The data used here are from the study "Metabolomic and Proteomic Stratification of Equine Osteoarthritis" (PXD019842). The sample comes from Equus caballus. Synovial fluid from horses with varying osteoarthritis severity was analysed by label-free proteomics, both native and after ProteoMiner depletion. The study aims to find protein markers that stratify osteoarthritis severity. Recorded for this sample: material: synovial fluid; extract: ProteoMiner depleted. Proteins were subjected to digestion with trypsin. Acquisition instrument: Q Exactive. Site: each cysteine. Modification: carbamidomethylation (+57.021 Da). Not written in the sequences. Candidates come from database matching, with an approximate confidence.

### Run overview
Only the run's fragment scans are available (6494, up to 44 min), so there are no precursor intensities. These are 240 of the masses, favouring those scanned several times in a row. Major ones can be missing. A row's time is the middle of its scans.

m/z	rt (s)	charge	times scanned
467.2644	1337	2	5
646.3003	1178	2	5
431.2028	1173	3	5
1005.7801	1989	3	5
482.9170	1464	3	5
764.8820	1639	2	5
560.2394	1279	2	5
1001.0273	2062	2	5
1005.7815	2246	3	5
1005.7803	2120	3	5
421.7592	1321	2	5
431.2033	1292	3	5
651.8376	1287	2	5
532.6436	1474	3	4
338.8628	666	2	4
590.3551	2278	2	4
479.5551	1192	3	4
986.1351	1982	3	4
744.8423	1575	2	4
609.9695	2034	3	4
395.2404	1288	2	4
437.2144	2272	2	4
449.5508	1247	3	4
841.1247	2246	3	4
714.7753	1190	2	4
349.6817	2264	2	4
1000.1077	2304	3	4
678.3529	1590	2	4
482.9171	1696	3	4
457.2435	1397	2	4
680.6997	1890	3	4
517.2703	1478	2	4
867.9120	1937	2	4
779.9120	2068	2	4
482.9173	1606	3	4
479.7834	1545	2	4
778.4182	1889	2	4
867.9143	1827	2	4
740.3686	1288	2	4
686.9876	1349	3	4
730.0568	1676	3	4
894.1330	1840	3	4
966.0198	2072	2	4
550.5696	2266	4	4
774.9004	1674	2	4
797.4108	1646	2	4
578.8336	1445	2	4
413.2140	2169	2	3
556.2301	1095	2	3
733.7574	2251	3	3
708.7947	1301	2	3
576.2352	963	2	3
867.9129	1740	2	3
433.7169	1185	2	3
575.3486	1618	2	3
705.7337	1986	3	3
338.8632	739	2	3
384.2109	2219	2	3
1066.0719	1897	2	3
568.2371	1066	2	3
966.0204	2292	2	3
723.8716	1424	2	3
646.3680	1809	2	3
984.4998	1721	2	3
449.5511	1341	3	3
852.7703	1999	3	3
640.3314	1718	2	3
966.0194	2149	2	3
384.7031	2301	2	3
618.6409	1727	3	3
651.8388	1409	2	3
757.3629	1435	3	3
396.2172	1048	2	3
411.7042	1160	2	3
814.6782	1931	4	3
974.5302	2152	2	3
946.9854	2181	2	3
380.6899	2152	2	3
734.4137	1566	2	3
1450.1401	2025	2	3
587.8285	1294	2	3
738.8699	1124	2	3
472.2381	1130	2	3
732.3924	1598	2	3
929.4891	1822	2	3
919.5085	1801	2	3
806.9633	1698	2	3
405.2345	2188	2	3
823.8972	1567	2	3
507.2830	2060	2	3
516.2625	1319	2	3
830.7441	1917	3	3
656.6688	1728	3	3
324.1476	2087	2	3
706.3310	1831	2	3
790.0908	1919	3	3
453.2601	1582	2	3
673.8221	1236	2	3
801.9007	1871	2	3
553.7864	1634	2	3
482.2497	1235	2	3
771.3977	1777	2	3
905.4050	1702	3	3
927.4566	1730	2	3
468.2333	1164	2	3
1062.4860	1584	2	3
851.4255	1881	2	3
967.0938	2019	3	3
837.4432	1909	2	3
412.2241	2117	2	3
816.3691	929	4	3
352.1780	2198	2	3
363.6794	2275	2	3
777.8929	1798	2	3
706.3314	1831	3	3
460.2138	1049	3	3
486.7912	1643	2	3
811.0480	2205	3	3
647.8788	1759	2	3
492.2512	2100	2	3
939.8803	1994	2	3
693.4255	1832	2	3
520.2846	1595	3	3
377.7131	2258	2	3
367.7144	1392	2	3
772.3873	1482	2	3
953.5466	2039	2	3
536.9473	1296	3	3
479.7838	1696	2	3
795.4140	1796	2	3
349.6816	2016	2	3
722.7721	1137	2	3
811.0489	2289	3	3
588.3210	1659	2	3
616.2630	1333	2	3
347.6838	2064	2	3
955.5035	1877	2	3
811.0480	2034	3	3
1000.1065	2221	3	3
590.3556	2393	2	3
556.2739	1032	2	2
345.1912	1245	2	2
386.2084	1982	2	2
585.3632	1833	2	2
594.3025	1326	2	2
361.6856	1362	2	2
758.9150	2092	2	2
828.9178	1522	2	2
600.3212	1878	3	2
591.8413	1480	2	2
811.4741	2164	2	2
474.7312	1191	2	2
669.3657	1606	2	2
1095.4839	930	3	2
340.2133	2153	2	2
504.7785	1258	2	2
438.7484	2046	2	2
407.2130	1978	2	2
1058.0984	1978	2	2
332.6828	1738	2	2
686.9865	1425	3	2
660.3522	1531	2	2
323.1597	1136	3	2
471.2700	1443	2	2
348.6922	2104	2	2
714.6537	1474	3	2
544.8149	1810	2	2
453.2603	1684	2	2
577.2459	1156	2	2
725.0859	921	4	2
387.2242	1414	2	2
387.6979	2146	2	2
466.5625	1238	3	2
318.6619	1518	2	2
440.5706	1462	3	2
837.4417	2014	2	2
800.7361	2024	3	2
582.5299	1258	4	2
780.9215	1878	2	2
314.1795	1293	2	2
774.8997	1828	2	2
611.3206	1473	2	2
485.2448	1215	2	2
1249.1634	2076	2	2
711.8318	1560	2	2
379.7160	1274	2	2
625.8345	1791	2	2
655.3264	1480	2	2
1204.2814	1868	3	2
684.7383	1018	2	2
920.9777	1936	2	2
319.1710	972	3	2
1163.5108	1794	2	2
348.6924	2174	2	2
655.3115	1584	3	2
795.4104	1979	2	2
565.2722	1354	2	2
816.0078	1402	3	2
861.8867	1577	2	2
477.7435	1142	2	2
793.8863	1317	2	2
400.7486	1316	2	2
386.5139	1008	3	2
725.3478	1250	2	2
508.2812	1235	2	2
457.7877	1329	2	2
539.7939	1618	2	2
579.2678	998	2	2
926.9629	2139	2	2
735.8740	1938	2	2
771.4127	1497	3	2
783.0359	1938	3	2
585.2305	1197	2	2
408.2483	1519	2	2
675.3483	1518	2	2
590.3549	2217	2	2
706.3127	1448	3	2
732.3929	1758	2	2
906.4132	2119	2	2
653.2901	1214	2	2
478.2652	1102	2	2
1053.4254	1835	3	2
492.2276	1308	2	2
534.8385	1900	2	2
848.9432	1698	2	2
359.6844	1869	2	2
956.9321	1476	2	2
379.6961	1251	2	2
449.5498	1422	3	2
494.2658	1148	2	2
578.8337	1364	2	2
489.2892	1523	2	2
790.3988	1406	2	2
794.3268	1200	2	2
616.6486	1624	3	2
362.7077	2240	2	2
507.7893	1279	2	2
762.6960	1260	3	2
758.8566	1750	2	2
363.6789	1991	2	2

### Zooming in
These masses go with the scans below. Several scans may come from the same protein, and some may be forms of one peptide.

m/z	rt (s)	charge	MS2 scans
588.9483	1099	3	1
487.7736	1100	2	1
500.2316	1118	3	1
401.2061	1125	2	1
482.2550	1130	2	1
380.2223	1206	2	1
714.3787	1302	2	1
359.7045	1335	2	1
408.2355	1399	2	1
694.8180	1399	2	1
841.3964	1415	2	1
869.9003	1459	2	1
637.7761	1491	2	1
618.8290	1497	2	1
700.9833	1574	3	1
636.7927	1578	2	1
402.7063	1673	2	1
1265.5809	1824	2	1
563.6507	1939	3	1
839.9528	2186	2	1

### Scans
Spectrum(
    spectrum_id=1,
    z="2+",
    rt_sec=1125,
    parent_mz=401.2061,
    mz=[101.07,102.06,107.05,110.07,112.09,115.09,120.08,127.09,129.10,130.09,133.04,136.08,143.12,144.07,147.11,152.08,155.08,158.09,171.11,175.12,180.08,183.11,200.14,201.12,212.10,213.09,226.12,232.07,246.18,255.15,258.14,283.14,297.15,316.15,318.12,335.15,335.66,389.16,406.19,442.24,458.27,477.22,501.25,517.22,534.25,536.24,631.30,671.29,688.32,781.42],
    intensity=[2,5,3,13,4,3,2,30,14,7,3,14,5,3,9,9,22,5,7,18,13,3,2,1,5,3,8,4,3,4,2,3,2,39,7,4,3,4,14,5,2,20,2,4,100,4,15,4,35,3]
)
Sequences that fit:
- IGPGAACR 0.99
Peaks accounted for:
* 534.25 = y5
* 316.15 = y6++
* 688.32 = y7
* 127.09 = internal GP-CO
* 155.08 = internal GP
* 477.22 = y4
* 175.12 = y1
* 631.30 = y6
* 406.19 = y3
* 226.12 = internal PGA
* 318.12 = y2-NH3
* 171.11 = b2
* 212.10 = internal GPG
* 143.12 = a2
* 158.09 = y1-NH3
* 671.29 = y7-NH3
* 389.16 = y3-NH3
* 517.22 = y5-NH3
* 232.07 = internal AC
* 112.09 = immonium R-NH3
* 335.15 = y2
* 283.14 = internal GPGA
* 133.04 = immonium C(cam)
* 297.15 = internal PGAA

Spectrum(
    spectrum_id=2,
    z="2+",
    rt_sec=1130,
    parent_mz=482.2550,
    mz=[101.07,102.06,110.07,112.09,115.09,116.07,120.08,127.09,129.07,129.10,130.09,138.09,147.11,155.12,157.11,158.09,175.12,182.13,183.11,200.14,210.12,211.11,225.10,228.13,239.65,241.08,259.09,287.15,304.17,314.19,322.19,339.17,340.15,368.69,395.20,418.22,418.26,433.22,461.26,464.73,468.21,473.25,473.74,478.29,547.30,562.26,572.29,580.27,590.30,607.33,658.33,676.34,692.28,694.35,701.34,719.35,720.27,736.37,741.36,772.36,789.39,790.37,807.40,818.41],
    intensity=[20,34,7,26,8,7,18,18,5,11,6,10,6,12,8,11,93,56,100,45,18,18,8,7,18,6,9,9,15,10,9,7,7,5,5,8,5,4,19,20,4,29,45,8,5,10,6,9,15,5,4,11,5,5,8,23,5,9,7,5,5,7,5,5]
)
Sequences that fit:
- QVEEFRR 0.80
Peaks accounted for:
* 175.12 = y1
* 473.74 = precursor-NH3++
* 200.14 = a2
* 102.06 = immonium E
* 473.25 = precursor-H2O++
* 112.09 = immonium R-NH3
* 719.35 = y5-NH3
* 101.07 = a1
* 461.26 = y3-NH3
* 120.08 = immonium F
* 210.12 = b2-H2O
* 211.11 = b2-NH3
* 590.30 = y4-NH3
* 304.17 = y4++
* 158.09 = y1-NH3
* 314.19 = y2-NH3
* 562.26 = internal EEFR
* 259.09 = internal EE
* 736.37 = y5
* 418.22 = y6++
* 157.11 = y1-H2O
* 478.29 = y3
* 340.15 = b3-NH3
* 339.17 = b3-H2O
* 228.13 = b2
* 241.08 = internal EE-H2O
* 607.33 = y4
* 818.41 = y6-NH3
* 789.39 = b6
* 368.69 = y5++
* 395.20 = b6++
* 772.36 = b6-NH3
* 433.22 = internal EFR
* 468.21 = b4-H2O

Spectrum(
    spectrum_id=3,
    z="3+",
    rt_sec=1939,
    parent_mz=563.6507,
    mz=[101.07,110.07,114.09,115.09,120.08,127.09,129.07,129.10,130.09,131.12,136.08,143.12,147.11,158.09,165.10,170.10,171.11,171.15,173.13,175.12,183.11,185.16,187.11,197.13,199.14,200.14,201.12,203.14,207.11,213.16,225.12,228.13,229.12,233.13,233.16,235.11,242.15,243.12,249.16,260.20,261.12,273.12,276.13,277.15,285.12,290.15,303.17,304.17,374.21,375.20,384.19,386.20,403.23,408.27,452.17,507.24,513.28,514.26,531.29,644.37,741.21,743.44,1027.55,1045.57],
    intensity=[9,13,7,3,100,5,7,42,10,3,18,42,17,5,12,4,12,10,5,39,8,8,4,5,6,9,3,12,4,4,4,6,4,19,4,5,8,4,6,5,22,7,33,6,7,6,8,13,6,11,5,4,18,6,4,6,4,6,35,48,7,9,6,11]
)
Sequences that fit:
- GIFQVVSGGTVLQLDR 0.99
Peaks accounted for:
* 120.08 = immonium F
* 644.37 = b6
* 143.12 = a2
* 175.12 = y1
* 531.29 = y4
* 276.13 = internal FQ
* 403.23 = y3
* 171.11 = b2
* 1045.57 = b11
* 375.20 = internal FQV
* 171.15 = internal VV-CO
* 743.44 = y6
* 200.14 = internal QV-CO
* 101.07 = immonium Q
* 183.11 = internal TV-H2O
* 242.15 = internal LQ
* 185.16 = internal VL-CO
* 273.12 = y2-NH3
* 1027.55 = b11-H2O
* 199.14 = internal VV
* 514.26 = y4-NH3
* 228.13 = internal QV
* 290.15 = y2
* 158.09 = y1-NH3
* 173.13 = internal TV-CO
* 386.20 = y3-NH3
* 229.12 = internal LD
* 513.28 = y4-H2O
* 187.11 = internal VS
* 213.16 = internal VL
* 201.12 = internal TV

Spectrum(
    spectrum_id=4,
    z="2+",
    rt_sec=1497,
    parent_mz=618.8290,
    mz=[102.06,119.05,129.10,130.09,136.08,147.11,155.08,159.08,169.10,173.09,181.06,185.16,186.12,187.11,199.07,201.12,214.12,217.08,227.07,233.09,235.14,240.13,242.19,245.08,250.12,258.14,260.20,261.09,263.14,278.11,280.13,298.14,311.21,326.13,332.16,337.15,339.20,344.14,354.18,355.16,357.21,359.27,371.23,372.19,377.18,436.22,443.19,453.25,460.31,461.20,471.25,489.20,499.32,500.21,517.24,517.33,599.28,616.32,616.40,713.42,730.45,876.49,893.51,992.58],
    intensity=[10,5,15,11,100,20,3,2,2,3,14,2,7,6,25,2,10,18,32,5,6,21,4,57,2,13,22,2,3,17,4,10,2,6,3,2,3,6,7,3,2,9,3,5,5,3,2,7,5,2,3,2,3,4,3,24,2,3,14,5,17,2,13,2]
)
Sequences that fit:
- EDVYNVGTVLK 0.99
Peaks accounted for:
* 136.08 = immonium Y
* 245.08 = b2
* 227.07 = b2-H2O
* 517.33 = y5
* 260.20 = y2
* 240.13 = internal VGT-H2O
* 147.11 = y1
* 217.08 = a2
* 278.11 = internal YN
* 730.45 = y7
* 129.10 = y1-H2O
* 616.40 = y6
* 893.51 = y8
* 258.14 = internal VGT
* 130.09 = y1-NH3
* 214.12 = internal NV
* 102.06 = a1
* 359.27 = y3
* 186.12 = internal NV-CO
* 344.14 = b3
* 326.13 = b3-H2O
* 235.14 = internal VY-CO
* 377.18 = internal VYN
* 460.31 = y4
* 372.19 = internal NVGT
* 713.42 = y7-NH3
* 242.19 = y2-H2O
* 371.23 = internal GTVL
* 263.14 = internal VY
* 499.32 = y5-H2O
* 201.12 = internal TV
* 876.49 = y8-NH3
* 250.12 = internal YN-CO
* 489.20 = b4-H2O
* 357.21 = y7-NH3++
* 992.58 = y9
* 159.08 = internal GT

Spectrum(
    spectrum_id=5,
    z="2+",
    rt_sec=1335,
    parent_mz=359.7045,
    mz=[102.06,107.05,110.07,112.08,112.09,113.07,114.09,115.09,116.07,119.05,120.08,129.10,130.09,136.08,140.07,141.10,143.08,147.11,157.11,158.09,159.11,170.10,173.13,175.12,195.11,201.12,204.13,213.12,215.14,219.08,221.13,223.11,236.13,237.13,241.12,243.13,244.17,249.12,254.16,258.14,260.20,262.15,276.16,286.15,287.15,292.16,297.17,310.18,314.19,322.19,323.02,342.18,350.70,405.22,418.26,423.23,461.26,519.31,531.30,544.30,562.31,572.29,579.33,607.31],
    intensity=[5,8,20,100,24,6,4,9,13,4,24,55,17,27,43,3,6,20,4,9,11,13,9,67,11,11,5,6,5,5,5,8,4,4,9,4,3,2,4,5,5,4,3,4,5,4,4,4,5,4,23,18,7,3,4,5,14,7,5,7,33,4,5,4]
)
Sequences that fit: not identified

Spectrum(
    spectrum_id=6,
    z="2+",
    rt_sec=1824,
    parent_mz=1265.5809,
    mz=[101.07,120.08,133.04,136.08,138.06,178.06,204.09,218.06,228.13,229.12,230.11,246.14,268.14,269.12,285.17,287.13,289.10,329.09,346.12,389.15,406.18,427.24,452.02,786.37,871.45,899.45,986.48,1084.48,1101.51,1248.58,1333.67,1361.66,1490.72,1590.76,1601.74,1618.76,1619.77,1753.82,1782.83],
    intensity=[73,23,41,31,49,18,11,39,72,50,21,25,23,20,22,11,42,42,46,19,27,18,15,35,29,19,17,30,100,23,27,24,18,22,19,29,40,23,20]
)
Sequences that fit:
- QRAACAQLSDFLQEYGTQGCQV 0.99
Peaks accounted for:
* 1101.51 = b10
* 101.07 = a1
* 228.13 = y2-H2O
* 229.12 = y2-NH3
* 346.12 = internal QGC
* 289.10 = internal CQ
* 133.04 = immonium C(cam)
* 1619.77 = b14 iso1
* 218.06 = internal GC
* 786.37 = b7
* 136.08 = immonium Y
* 1084.48 = b10-NH3
* 1618.76 = b14
* 871.45 = a8
* 406.18 = y3
* 1333.67 = a12
* 246.14 = y2
* 1361.66 = b12
* 1248.58 = b11
* 268.14 = b2-NH3
* 120.08 = immonium F
* 285.17 = b2
* 1590.76 = a14
* 230.11 = internal TQ
* 269.12 = internal GTQ-H2O
* 1601.74 = b14-NH3
* 389.15 = y3-NH3
* 899.45 = b8
* 427.24 = b4
* 986.48 = b9
* 287.13 = internal GTQ

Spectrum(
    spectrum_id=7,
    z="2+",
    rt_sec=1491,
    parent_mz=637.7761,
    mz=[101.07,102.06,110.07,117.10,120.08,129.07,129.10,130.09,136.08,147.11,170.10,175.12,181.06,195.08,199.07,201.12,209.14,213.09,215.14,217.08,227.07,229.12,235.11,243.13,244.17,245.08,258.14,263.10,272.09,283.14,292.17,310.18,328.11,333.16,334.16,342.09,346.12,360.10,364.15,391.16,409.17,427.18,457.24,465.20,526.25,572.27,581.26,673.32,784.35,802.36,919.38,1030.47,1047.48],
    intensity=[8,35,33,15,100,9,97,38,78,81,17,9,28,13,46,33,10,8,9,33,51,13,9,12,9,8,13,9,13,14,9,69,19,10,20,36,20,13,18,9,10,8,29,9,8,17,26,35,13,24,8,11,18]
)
Sequences that fit:
- EDDLETDFYK 0.99
Peaks accounted for:
* 120.08 = immonium F
* 129.10 = y1-H2O
* 147.11 = y1
* 136.08 = immonium Y
* 310.18 = y2
* 227.07 = b2-H2O
* 130.09 = y1-NH3
* 342.09 = b3-H2O
* 673.32 = y5
* 102.06 = a1
* 217.08 = a2
* 201.12 = internal DL-CO
* 457.24 = y3
* 802.36 = y6
* 346.12 = internal ETD
* 328.11 = internal ETD-H2O
* 364.15 = internal TDF
* 572.27 = y4
* 229.12 = internal DL
* 360.10 = b3
* 784.35 = y6-H2O
* 243.13 = internal LE
* 1030.47 = y8
* 235.11 = internal DF-CO
* 263.10 = internal DF
* 215.14 = internal LE-CO
* 292.17 = y2-H2O
* 245.08 = b2

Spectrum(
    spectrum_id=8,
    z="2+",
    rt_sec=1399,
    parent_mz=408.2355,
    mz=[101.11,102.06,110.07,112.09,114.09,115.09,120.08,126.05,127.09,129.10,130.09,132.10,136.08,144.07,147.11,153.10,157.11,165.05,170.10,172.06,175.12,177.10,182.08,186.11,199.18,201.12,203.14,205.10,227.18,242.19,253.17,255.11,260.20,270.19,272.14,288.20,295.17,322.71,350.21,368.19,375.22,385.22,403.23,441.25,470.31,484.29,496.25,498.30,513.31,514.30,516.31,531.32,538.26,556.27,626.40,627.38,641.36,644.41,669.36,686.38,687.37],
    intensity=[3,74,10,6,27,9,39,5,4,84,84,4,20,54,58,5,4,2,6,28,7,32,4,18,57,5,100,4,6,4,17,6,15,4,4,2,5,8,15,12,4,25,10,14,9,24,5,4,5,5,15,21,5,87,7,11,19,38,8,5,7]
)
Sequences that fit:
- KGPSADLK 0.80
- KNPSEIK 0.10
Another sequence also explains some of the peaks.
Peaks accounted for (first sequence):
* 556.27 = b6
* 129.10 = y1-H2O
* 130.09 = y1-NH3
* 147.11 = y1
* 641.36 = a7
* 260.20 = y2
* 441.25 = b5
* 669.36 = b7
* 687.37 = y7
* 538.26 = b6-H2O
* 242.19 = y2-H2O
* 375.22 = y3
* 101.11 = a1

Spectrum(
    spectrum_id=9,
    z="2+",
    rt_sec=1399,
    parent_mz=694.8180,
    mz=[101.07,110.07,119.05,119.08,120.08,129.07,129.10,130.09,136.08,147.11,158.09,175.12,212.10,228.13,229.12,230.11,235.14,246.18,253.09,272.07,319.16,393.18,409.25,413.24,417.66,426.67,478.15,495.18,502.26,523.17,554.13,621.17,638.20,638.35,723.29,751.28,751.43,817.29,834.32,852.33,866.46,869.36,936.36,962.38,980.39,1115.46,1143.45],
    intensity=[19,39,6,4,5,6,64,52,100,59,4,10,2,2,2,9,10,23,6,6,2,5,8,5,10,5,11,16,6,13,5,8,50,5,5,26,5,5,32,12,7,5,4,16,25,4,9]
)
Sequences that fit:
- CQ[Ammonia-loss]NHDLTQYVK 0.40
- CQN[Ammonia-loss]HDLTQYVK 0.30
The fragments leave the site open.
Peaks accounted for (first sequence):
* 136.08 = immonium Y
* 129.10 = y1-H2O
* 147.11 = y1
* 130.09 = y1-NH3
* 638.20 = b5
* 110.07 = immonium H
* 834.32 = b7-H2O
* 751.28 = b6
* 980.39 = b8
* 246.18 = y2
* 101.07 = immonium Q
* 495.18 = a4
* 962.38 = b8-H2O
* 523.17 = b4
* 852.33 = b7
* 417.66 = b7-H2O++
* 1143.45 = b9
* 230.11 = internal TQ
* 409.25 = y3
* 621.17 = b5-NH3
* 866.46 = y7
* 253.09 = internal HD
* 502.26 = y8++
* 272.07 = b2
* 426.67 = b7++
* 751.43 = y6
* 723.29 = a6
* 393.18 = internal TQY
* 638.35 = y5
* 1115.46 = a9
* 212.10 = internal TQ-H2O
* 229.12 = internal DL

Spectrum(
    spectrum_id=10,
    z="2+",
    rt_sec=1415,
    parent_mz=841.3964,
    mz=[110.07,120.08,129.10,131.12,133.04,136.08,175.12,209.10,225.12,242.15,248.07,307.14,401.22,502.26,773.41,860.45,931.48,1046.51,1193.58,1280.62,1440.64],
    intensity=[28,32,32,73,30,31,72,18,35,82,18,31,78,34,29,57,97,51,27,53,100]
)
Sequences that fit:
- IQCSFDASGTLTPER 0.99
Peaks accounted for:
* 1440.64 = y13
* 931.48 = y9
* 242.15 = b2
* 401.22 = y3
* 175.12 = y1
* 860.45 = y8
* 1280.62 = y12
* 1046.51 = y10
* 225.12 = b2-NH3
* 502.26 = y4
* 120.08 = immonium F
* 133.04 = immonium C(cam)
* 773.41 = y7
* 1193.58 = y11
* 248.07 = internal CS

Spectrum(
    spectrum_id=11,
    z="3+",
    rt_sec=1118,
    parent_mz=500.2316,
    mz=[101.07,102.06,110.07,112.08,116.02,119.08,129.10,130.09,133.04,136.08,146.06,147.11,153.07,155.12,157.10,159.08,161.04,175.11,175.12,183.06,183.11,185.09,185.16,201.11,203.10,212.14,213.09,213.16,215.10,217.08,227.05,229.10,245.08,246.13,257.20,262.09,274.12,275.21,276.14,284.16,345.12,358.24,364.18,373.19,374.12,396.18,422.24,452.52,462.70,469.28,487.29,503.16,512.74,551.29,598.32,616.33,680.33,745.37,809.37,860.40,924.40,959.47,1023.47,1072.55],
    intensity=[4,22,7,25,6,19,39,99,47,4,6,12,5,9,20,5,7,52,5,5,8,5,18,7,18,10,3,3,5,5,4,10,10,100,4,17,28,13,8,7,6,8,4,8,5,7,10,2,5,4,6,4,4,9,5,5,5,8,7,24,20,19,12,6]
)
Sequences that fit:
- TTCLVDEEEM[Oxidation]KK 0.99
Peaks accounted for:
* 130.09 = y1-NH3
* 175.11 = a2
* 133.04 = immonium C(cam)
* 129.10 = y1-H2O
* 860.40 = y7-CH4SO
* 102.06 = immonium E
* 924.40 = y7
* 959.47 = y8-CH4SO
* 203.10 = b2
* 275.21 = y2
* 1023.47 = y8
* 147.11 = y1
* 422.24 = y3
* 551.29 = y4
* 373.19 = internal CLV
* 358.24 = y3-CH4SO
* 745.37 = y6-CH4SO
* 809.37 = y6
* 396.18 = y6-H2O++
* 1072.55 = y9-CH4SO
* 487.29 = y4-CH4SO
* 345.12 = b3-H2O
* 680.33 = y5
* 462.70 = y7++
* 185.09 = b2-H2O
* 374.12 = internal DEE
* 616.33 = y5-CH4SO
* 503.16 = internal DEEE
* 257.20 = y2-H2O

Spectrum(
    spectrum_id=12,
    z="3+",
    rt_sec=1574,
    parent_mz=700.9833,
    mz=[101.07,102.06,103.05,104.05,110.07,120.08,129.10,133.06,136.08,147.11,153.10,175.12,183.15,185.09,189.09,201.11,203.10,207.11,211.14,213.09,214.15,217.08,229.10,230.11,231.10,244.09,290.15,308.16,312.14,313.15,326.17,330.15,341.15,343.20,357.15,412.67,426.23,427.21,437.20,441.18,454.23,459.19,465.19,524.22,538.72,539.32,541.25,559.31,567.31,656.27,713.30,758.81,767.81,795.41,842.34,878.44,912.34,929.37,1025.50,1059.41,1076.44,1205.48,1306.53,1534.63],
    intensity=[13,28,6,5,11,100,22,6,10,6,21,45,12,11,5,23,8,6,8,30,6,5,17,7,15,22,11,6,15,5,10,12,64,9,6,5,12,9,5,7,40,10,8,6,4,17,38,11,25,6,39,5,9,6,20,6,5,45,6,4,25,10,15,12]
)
Sequences that fit:
- LPDQLPMTEFSEGDNHDR 0.99
Peaks accounted for:
* 120.08 = immonium F
* 341.15 = internal PDQ
* 175.12 = y1
* 929.37 = y8
* 454.23 = b4
* 713.30 = y6
* 541.25 = y4
* 213.09 = internal PD
* 102.06 = immonium E
* 1076.44 = y9
* 567.31 = b5
* 201.11 = internal PM-CO
* 244.09 = internal DQ
* 842.34 = y7
* 229.10 = internal PM
* 539.32 = a5
* 1306.53 = y11
* 231.10 = internal TE
* 312.14 = internal PMT-H2O
* 101.07 = immonium Q
* 183.15 = a2
* 426.23 = a4
* 330.15 = internal PMT
* 1534.63 = y13
* 290.15 = y2
* 110.07 = immonium H
* 185.09 = internal PD-CO
* 326.17 = b3
* 459.19 = internal PMTE
* 1205.48 = y10
* 767.81 = y13++
* 427.21 = y3
* 203.10 = internal TE-CO
* 211.14 = b2
* 465.19 = y8++
* 308.16 = b3-H2O
* 357.15 = y6++
* 656.27 = y5
* 795.41 = b7
* 1025.50 = b9
* 524.22 = y4-NH3
* 878.44 = b8-H2O
* 217.08 = internal SE
* 437.20 = b4-NH3
* 412.67 = y7-H2O++
* 758.81 = y13-H2O++
* 189.09 = internal SE-CO
* 104.05 = immonium M
* 912.34 = y8-NH3
* 538.72 = y9++
* 1059.41 = y9-NH3

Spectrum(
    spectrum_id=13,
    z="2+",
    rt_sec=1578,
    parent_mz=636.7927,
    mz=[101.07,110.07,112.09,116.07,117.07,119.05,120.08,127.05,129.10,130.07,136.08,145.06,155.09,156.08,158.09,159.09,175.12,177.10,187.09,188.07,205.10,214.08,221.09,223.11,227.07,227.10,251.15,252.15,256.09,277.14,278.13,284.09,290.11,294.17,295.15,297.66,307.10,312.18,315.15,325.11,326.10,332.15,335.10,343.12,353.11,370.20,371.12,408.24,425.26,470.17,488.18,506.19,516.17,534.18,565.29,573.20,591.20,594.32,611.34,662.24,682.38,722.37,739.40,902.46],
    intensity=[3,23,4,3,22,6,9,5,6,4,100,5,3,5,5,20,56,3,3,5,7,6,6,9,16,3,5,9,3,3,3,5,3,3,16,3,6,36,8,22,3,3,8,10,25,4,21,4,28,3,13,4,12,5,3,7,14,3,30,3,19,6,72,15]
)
Sequences that fit:
- [Gln->pyro-Glu]-QDGSYGAWLHR 0.99
Peaks accounted for:
* 136.08 = immonium Y
* 739.40 = y6
* 175.12 = y1
* 312.18 = y2
* 611.34 = y4
* 425.26 = y3
* 353.11 = b4-H2O
* 110.07 = immonium H
* 117.07 = internal GS-CO
* 371.12 = b4
* 159.09 = immonium W
* 682.38 = y5
* 227.07 = b2
* 295.15 = y2-NH3
* 902.46 = y7
* 591.20 = b6
* 516.17 = b5-H2O
* 343.12 = a4
* 315.15 = internal GAW
* 573.20 = b6-H2O
* 221.09 = internal YG
* 722.37 = y6-NH3
* 127.05 = internal GS-H2O
* 158.09 = y1-NH3
* 534.18 = b5
* 251.15 = internal LH
* 145.06 = internal GS
* 284.09 = b3
* 408.24 = y3-NH3
* 370.20 = y6++
* 506.19 = a5
* 112.09 = immonium R-NH3
* 662.24 = b7
* 101.07 = immonium Q
* 294.17 = y2-H2O
* 594.32 = y4-NH3
* 256.09 = a3

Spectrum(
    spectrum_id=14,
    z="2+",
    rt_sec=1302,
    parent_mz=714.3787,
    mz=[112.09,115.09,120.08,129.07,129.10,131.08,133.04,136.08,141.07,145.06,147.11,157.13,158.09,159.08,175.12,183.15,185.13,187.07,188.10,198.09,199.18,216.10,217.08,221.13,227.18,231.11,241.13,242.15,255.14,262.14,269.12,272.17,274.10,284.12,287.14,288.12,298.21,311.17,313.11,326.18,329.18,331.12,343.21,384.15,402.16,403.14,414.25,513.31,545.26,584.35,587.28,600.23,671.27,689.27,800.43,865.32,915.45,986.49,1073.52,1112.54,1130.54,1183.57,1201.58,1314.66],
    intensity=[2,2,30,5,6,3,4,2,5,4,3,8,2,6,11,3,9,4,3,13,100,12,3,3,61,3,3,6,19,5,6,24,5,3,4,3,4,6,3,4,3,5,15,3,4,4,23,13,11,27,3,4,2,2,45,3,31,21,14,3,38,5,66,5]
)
Sequences that fit:
- ILAGSADSEAVAAPR 0.99
Peaks accounted for:
* 199.18 = a2
* 1201.58 = y13
* 227.18 = b2
* 800.43 = y8
* 1130.54 = y12
* 584.35 = y6
* 272.17 = y2
* 414.25 = y4
* 986.49 = y10
* 255.14 = y2-NH3
* 343.21 = y3
* 1073.52 = y11
* 198.09 = internal AGS-H2O
* 513.31 = y5
* 216.10 = internal AGS
* 175.12 = y1
* 185.13 = internal LA
* 157.13 = internal LA-CO
* 159.08 = internal SA
* 242.15 = internal LAG
* 274.10 = internal SAD
* 1183.57 = y13-H2O
* 331.12 = internal GSAD
* 141.07 = internal SA-H2O
* 1314.66 = y14
* 129.07 = internal AG
* 326.18 = y3-NH3
* 145.06 = internal GS
* 298.21 = b3
* 403.14 = internal ADSE
* 287.14 = internal AGSA
* 187.07 = internal AD
* 288.12 = internal SEA
* 1112.54 = y12-H2O
* 329.18 = internal LAGS
* 217.08 = internal SE
* 131.08 = internal SA-CO
* 158.09 = y1-NH3
* 112.09 = immonium R-NH3

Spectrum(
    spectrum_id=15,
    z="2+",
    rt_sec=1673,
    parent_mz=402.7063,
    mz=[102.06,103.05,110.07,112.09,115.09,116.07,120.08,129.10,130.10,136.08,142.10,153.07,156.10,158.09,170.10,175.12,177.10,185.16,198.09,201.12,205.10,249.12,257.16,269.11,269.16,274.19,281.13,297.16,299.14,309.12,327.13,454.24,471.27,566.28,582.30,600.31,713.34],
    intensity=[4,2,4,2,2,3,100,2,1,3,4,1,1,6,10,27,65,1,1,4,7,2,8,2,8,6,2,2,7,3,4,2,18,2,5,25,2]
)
Sequences that fit: no confident match

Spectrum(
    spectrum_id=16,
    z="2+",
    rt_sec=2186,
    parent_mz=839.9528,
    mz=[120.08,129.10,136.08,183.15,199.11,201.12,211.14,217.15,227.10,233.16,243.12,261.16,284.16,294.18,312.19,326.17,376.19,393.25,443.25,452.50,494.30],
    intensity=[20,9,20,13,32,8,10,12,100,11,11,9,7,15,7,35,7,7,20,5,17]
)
Sequences that fit:
- LFDSYPITVTVPEVV 0.80
Peaks accounted for:
* 326.17 = internal VPE
* 120.08 = immonium F
* 136.08 = immonium Y
* 443.25 = y4
* 294.18 = internal PIT-H2O
* 217.15 = y2
* 233.16 = a2
* 261.16 = b2
* 376.19 = b3
* 312.19 = internal PIT

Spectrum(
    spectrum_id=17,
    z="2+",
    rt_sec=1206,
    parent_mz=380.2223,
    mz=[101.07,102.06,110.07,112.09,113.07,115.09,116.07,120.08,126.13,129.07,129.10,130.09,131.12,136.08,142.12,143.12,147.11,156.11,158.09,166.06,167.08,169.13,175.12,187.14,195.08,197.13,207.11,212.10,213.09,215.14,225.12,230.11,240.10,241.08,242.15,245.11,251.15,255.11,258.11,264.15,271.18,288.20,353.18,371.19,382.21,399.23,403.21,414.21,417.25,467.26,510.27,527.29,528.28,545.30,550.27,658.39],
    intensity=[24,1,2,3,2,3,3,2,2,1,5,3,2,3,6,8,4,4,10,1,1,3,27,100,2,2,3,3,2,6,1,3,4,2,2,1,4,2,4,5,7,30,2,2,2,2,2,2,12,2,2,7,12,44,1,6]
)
Sequences that fit:
- TLPSSVR 0.40
- TLPSVSR 0.20
Another sequence also explains some of the peaks.
Peaks accounted for (first sequence):
* 187.14 = a2
* 545.30 = y5
* 175.12 = y1
* 528.28 = y5-NH3
* 158.09 = y1-NH3
* 527.29 = y5-H2O
* 658.39 = y6
* 215.14 = b2
* 264.15 = y5-H2O++
* 112.09 = immonium R-NH3
* 371.19 = internal PSSV
* 197.13 = b2-H2O

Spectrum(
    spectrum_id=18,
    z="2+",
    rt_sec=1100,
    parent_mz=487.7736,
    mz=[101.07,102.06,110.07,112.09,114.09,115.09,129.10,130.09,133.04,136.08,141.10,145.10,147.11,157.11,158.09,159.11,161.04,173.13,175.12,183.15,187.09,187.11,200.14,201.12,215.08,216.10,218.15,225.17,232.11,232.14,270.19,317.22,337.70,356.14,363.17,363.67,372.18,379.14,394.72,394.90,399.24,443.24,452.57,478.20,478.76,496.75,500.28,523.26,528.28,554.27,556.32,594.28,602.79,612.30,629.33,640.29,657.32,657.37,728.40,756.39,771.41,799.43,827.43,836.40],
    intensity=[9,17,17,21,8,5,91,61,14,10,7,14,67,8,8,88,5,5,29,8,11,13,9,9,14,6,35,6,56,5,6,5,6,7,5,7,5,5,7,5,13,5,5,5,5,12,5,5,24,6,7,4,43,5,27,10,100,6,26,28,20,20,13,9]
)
Sequences that fit:
- RIEEEVAK isolated at M+1 0.99
Peaks accounted for:
* 657.32 = b5
* 129.10 = y1-H2O
* 147.11 = y1
* 130.09 = y1-NH3
* 218.15 = y2
* 756.39 = b6
* 629.33 = a5
* 728.40 = a6
* 528.28 = b4
* 112.09 = immonium R-NH3
* 799.43 = a7
* 102.06 = immonium E
* 827.43 = b7
* 399.24 = b3
* 640.29 = b5-NH3
* 201.12 = y2-NH3
* 200.14 = y2-H2O
* 270.19 = b2
* 372.18 = internal IEE
* 500.28 = a4
* 317.22 = y3

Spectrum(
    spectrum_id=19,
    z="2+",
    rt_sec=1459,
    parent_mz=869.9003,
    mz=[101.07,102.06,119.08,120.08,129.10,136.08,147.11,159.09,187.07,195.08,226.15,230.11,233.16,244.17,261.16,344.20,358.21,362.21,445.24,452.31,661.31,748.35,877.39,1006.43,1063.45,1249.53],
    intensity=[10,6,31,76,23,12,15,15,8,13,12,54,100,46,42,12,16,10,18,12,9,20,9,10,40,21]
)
Sequences that fit:
- FITQWGEESSESNPK 0.99
Peaks accounted for:
* 233.16 = a2
* 120.08 = immonium F
* 230.11 = internal TQ
* 244.17 = y2
* 261.16 = b2
* 1063.45 = y10
* 129.10 = y1-H2O
* 1249.53 = y11
* 748.35 = y7
* 445.24 = y4
* 358.21 = y3
* 147.11 = y1
* 159.09 = immonium W
* 226.15 = y2-H2O
* 344.20 = b3-H2O
* 101.07 = immonium Q
* 1006.43 = y9
* 362.21 = b3
* 877.39 = y8
* 661.31 = y6
* 187.07 = internal GE
* 102.06 = immonium E

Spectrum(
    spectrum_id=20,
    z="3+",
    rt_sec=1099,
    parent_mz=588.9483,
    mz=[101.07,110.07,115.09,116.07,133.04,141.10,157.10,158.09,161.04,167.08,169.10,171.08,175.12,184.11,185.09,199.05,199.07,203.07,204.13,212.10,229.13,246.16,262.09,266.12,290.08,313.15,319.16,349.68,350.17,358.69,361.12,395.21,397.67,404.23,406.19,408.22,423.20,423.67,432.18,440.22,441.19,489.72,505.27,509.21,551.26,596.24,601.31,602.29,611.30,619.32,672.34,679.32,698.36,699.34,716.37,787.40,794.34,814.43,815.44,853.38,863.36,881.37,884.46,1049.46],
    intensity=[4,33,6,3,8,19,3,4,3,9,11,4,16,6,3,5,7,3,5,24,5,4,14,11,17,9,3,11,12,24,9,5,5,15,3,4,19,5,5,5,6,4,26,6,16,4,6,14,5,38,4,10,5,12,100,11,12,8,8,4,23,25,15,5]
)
Sequences that fit:
- DGLHQQDSPAPNTGTAR 0.99
Peaks accounted for:
* 716.37 = y7
* 619.32 = y6
* 110.07 = immonium H
* 505.27 = y5
* 881.37 = b8
* 358.69 = y7++
* 212.10 = b4++
* 863.36 = b8-H2O
* 423.20 = b4
* 141.10 = internal PA-CO
* 551.26 = b5
* 175.12 = y1
* 884.46 = y9
* 404.23 = y4
* 602.29 = y6-NH3
* 350.17 = y7-NH3++
* 699.34 = y7-NH3
* 794.34 = b7
* 349.68 = y7-H2O++
* 266.12 = internal HQ
* 169.10 = internal PA
* 787.40 = y8
* 679.32 = b6
* 167.08 = internal SP-H2O
* 313.15 = internal PNT
* 601.31 = y6-H2O
* 441.19 = b8++
* 509.21 = internal HQQD
* 397.67 = b7++
* 395.21 = a4
* 432.18 = b8-H2O++
* 698.36 = y7-H2O
* 229.13 = y2-NH3
* 1049.46 = b10
* 489.72 = b9++
* 101.07 = immonium Q
* 246.16 = y2
* 158.09 = y1-NH3
* 853.38 = a8
* 185.09 = internal SP
* 203.07 = internal DS
* 157.10 = internal SP-CO

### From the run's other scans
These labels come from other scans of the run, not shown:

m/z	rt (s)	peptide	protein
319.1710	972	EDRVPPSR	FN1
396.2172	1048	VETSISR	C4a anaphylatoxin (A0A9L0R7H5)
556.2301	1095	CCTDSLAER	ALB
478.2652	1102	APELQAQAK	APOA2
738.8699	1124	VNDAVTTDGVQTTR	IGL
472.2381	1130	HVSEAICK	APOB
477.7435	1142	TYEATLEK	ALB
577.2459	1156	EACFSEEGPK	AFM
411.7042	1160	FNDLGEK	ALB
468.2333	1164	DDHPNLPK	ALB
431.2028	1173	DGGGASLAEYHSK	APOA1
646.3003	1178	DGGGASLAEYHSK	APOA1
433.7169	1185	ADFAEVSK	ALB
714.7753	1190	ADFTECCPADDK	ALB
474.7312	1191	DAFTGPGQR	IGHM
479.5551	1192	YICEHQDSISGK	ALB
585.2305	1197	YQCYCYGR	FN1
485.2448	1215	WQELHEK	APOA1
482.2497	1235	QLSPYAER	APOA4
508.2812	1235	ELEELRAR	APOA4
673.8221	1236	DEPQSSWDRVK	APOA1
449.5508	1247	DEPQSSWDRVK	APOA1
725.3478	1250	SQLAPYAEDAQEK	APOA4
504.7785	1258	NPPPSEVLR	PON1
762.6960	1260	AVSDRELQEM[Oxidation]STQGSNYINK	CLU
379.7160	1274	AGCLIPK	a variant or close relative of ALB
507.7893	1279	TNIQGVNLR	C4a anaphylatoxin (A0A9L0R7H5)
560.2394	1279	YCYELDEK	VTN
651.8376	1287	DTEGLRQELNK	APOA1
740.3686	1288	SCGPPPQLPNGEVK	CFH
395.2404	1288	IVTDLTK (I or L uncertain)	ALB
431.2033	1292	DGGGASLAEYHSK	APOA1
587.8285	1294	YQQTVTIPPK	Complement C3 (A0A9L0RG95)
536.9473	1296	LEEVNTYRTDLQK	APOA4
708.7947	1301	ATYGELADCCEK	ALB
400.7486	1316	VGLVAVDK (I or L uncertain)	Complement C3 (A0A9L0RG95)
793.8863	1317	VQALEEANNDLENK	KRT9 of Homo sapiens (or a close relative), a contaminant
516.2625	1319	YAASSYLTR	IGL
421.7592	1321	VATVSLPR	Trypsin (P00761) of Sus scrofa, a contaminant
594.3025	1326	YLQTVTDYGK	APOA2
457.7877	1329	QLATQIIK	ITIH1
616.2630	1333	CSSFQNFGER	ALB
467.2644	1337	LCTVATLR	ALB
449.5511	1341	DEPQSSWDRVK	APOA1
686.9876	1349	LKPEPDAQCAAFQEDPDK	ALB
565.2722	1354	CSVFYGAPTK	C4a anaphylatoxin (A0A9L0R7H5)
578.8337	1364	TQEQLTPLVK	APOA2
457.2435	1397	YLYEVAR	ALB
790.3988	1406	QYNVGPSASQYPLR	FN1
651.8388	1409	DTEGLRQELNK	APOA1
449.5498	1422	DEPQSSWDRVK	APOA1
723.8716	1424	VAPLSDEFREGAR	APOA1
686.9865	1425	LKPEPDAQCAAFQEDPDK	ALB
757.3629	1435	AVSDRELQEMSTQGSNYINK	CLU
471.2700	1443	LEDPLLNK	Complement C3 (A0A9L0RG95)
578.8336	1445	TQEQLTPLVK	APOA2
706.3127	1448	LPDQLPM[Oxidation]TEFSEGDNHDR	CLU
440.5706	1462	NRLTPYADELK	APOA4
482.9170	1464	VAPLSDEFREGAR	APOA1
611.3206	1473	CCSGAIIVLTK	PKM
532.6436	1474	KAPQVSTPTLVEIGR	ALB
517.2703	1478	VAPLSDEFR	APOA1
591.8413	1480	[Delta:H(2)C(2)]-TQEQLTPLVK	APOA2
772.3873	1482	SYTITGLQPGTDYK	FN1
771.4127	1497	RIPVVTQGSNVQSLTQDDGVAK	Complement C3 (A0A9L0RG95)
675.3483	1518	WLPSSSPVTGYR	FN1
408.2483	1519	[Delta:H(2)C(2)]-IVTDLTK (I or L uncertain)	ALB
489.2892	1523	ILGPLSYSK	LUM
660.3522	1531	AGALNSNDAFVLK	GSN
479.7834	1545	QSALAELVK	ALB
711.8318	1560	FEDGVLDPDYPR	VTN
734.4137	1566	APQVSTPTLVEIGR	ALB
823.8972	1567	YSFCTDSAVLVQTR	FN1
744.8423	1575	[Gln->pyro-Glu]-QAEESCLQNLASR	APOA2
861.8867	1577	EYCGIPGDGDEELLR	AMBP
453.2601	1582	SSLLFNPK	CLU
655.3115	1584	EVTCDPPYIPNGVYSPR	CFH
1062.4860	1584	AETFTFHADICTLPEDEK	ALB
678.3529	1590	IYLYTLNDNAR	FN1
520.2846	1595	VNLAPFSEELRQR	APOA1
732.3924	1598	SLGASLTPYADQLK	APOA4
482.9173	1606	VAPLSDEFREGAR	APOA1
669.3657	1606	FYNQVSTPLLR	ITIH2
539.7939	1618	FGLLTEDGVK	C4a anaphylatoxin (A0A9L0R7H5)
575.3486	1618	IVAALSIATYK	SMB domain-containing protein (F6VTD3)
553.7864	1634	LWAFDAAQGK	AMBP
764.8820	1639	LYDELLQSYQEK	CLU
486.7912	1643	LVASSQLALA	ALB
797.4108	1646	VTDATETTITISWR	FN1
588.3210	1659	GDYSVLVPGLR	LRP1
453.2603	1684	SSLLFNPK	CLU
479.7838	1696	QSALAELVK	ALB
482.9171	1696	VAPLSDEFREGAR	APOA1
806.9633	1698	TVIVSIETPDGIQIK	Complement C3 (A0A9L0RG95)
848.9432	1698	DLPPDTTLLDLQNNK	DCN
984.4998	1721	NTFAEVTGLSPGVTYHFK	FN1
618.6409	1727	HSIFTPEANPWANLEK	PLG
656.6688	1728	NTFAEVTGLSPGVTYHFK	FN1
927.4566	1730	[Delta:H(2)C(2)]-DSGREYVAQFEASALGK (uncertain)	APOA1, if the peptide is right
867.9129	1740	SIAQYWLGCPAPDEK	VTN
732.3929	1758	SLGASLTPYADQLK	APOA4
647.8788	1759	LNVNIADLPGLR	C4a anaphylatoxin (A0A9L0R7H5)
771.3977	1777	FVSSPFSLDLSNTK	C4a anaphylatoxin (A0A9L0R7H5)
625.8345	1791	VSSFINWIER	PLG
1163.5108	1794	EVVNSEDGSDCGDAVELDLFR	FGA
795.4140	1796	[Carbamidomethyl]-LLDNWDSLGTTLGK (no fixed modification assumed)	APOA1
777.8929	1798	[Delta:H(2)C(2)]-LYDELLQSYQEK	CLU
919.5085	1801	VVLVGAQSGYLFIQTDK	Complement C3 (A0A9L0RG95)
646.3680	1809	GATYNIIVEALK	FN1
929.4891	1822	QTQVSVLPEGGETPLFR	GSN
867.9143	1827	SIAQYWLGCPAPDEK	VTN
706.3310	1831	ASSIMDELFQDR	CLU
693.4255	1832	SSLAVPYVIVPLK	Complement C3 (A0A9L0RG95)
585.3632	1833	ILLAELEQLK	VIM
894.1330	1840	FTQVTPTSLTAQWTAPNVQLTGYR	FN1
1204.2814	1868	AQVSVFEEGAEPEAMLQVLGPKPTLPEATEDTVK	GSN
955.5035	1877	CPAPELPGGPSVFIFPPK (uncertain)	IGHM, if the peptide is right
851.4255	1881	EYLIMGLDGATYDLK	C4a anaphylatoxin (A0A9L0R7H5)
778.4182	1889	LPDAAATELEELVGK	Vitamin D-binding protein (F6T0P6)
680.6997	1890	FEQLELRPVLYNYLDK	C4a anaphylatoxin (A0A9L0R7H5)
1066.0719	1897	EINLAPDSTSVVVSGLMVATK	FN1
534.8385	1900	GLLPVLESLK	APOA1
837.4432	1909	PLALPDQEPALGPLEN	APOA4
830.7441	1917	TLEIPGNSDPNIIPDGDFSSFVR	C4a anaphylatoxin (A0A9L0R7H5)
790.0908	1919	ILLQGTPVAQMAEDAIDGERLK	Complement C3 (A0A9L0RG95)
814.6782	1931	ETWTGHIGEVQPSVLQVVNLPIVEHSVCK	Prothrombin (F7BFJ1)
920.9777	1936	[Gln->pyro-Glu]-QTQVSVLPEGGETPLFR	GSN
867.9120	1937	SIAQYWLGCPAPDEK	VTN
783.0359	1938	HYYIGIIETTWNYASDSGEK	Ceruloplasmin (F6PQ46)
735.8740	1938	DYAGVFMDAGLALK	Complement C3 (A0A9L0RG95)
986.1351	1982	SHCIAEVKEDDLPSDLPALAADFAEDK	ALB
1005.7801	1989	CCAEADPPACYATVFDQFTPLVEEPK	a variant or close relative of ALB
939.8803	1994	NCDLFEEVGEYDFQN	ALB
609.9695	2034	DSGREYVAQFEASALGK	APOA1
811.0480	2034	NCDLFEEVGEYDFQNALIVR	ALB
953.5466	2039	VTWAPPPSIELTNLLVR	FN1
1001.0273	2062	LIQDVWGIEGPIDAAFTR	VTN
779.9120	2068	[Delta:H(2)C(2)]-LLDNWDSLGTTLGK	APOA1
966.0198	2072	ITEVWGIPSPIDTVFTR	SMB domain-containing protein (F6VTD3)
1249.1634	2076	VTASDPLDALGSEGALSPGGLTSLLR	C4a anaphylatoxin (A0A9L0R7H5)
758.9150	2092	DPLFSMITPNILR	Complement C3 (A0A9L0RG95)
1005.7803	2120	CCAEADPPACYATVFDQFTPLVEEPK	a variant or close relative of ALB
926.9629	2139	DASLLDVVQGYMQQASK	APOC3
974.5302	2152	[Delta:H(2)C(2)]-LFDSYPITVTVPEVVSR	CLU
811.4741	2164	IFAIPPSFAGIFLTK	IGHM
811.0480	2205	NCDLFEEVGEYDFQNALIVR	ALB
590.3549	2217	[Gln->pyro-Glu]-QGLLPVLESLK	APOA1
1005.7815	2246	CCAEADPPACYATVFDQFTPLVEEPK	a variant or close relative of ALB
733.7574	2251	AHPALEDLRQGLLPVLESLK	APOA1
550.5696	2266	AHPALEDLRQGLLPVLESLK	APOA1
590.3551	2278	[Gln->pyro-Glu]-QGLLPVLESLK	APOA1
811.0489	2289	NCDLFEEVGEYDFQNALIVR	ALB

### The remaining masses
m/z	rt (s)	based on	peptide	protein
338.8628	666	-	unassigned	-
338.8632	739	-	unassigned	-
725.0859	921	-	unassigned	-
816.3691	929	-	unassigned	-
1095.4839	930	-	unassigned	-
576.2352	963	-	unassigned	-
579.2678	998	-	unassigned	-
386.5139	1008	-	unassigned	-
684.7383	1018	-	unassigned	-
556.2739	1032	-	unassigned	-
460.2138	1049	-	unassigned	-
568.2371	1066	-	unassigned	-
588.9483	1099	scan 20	DGLHQQDSPAPNTGTAR	Complement C5 (A0A9L0RMF3)
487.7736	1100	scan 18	RIEEEVAK isolated at M+1	Complement C5 (A0A9L0RMF3)
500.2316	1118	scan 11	TTCLVDEEEM[Oxidation]KK	ITIH1
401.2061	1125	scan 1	IGPGAACR	ITGBL1
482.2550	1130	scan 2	QVEEFRR (uncertain)	APOA4, if the peptide is right
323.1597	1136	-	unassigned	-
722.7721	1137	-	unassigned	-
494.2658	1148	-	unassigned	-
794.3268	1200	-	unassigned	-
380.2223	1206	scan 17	TLPSSVR (only a guess)	-
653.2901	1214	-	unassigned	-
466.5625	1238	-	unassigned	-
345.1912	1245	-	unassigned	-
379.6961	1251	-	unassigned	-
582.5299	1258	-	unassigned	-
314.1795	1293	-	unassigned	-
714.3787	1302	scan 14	ILAGSADSEAVAAPR	PCSK1N
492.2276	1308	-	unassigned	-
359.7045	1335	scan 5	unassigned	-
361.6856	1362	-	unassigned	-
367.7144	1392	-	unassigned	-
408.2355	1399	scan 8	KGPSADLK (uncertain)	AHNAK nucleoprotein 2 (A0A5F5PN84), if the peptide is right
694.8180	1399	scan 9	CQ[Ammonia-loss]NHDLTQYVK (only a guess)	LYZ, if the peptide is right
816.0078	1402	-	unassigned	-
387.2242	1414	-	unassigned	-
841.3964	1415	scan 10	IQCSFDASGTLTPER	OLFML3
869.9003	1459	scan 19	FITQWGEESSESNPK	Precursor peptide (Q28390)
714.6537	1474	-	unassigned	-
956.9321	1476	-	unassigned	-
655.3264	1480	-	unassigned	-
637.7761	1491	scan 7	EDDLETDFYK	Complement component C6 (A0A5F5PZ48)
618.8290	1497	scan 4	EDVYNVGTVLK	C4BPA
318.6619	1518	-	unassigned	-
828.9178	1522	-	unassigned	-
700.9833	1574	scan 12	LPDQLPMTEFSEGDNHDR	CLU
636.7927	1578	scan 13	[Gln->pyro-Glu]-QDGSYGAWLHR	C4a anaphylatoxin (A0A9L0R7H5)
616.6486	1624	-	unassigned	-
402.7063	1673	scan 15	unassigned	-
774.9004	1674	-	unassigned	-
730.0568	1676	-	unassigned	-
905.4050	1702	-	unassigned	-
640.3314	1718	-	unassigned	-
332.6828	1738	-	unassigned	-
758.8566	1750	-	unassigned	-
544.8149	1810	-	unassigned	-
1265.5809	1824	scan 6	QRAACAQLSDFLQEYGTQGCQV	C4a anaphylatoxin (A0A9L0R7H5)
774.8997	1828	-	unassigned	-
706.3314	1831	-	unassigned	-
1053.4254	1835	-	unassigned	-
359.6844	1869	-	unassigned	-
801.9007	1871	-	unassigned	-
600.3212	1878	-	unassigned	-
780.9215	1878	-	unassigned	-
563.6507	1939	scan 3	GIFQVVSGGTVLQLDR	C1QA
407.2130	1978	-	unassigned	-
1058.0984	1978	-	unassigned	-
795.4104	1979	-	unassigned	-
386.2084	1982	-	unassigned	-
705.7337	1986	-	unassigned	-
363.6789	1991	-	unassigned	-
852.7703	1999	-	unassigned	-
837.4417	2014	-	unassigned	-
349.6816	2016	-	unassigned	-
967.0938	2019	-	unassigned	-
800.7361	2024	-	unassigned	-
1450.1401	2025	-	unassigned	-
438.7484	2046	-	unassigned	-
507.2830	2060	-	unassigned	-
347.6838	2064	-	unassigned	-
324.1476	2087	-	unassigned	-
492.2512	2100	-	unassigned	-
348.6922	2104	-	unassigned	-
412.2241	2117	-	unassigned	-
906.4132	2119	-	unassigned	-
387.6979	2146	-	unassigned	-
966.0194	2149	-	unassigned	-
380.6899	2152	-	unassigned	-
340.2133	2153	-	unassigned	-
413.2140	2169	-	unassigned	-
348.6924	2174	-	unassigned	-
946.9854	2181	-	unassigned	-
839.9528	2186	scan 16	LFDSYPITVTVPEVV (uncertain)	CLU, if the peptide is right
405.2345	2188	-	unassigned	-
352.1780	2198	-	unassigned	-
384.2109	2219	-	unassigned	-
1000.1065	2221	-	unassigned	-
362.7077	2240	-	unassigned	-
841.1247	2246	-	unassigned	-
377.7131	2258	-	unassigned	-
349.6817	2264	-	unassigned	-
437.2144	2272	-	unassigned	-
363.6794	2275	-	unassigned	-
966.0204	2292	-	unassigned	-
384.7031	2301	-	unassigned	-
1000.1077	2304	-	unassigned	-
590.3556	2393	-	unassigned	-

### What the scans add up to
- Scans 6 and 13: 2 peptides of C4a anaphylatoxin (LOC100059239, A0A9L0R7H5). These scans cover residues 1062-1072 and 1723-1744 of its 1744 residues.
- Scans 18 and 20: 2 peptides of Complement C5 (C5, A0A9L0RMF3). These scans cover residues 682-689 and 1230-1246 of its 1679 residues.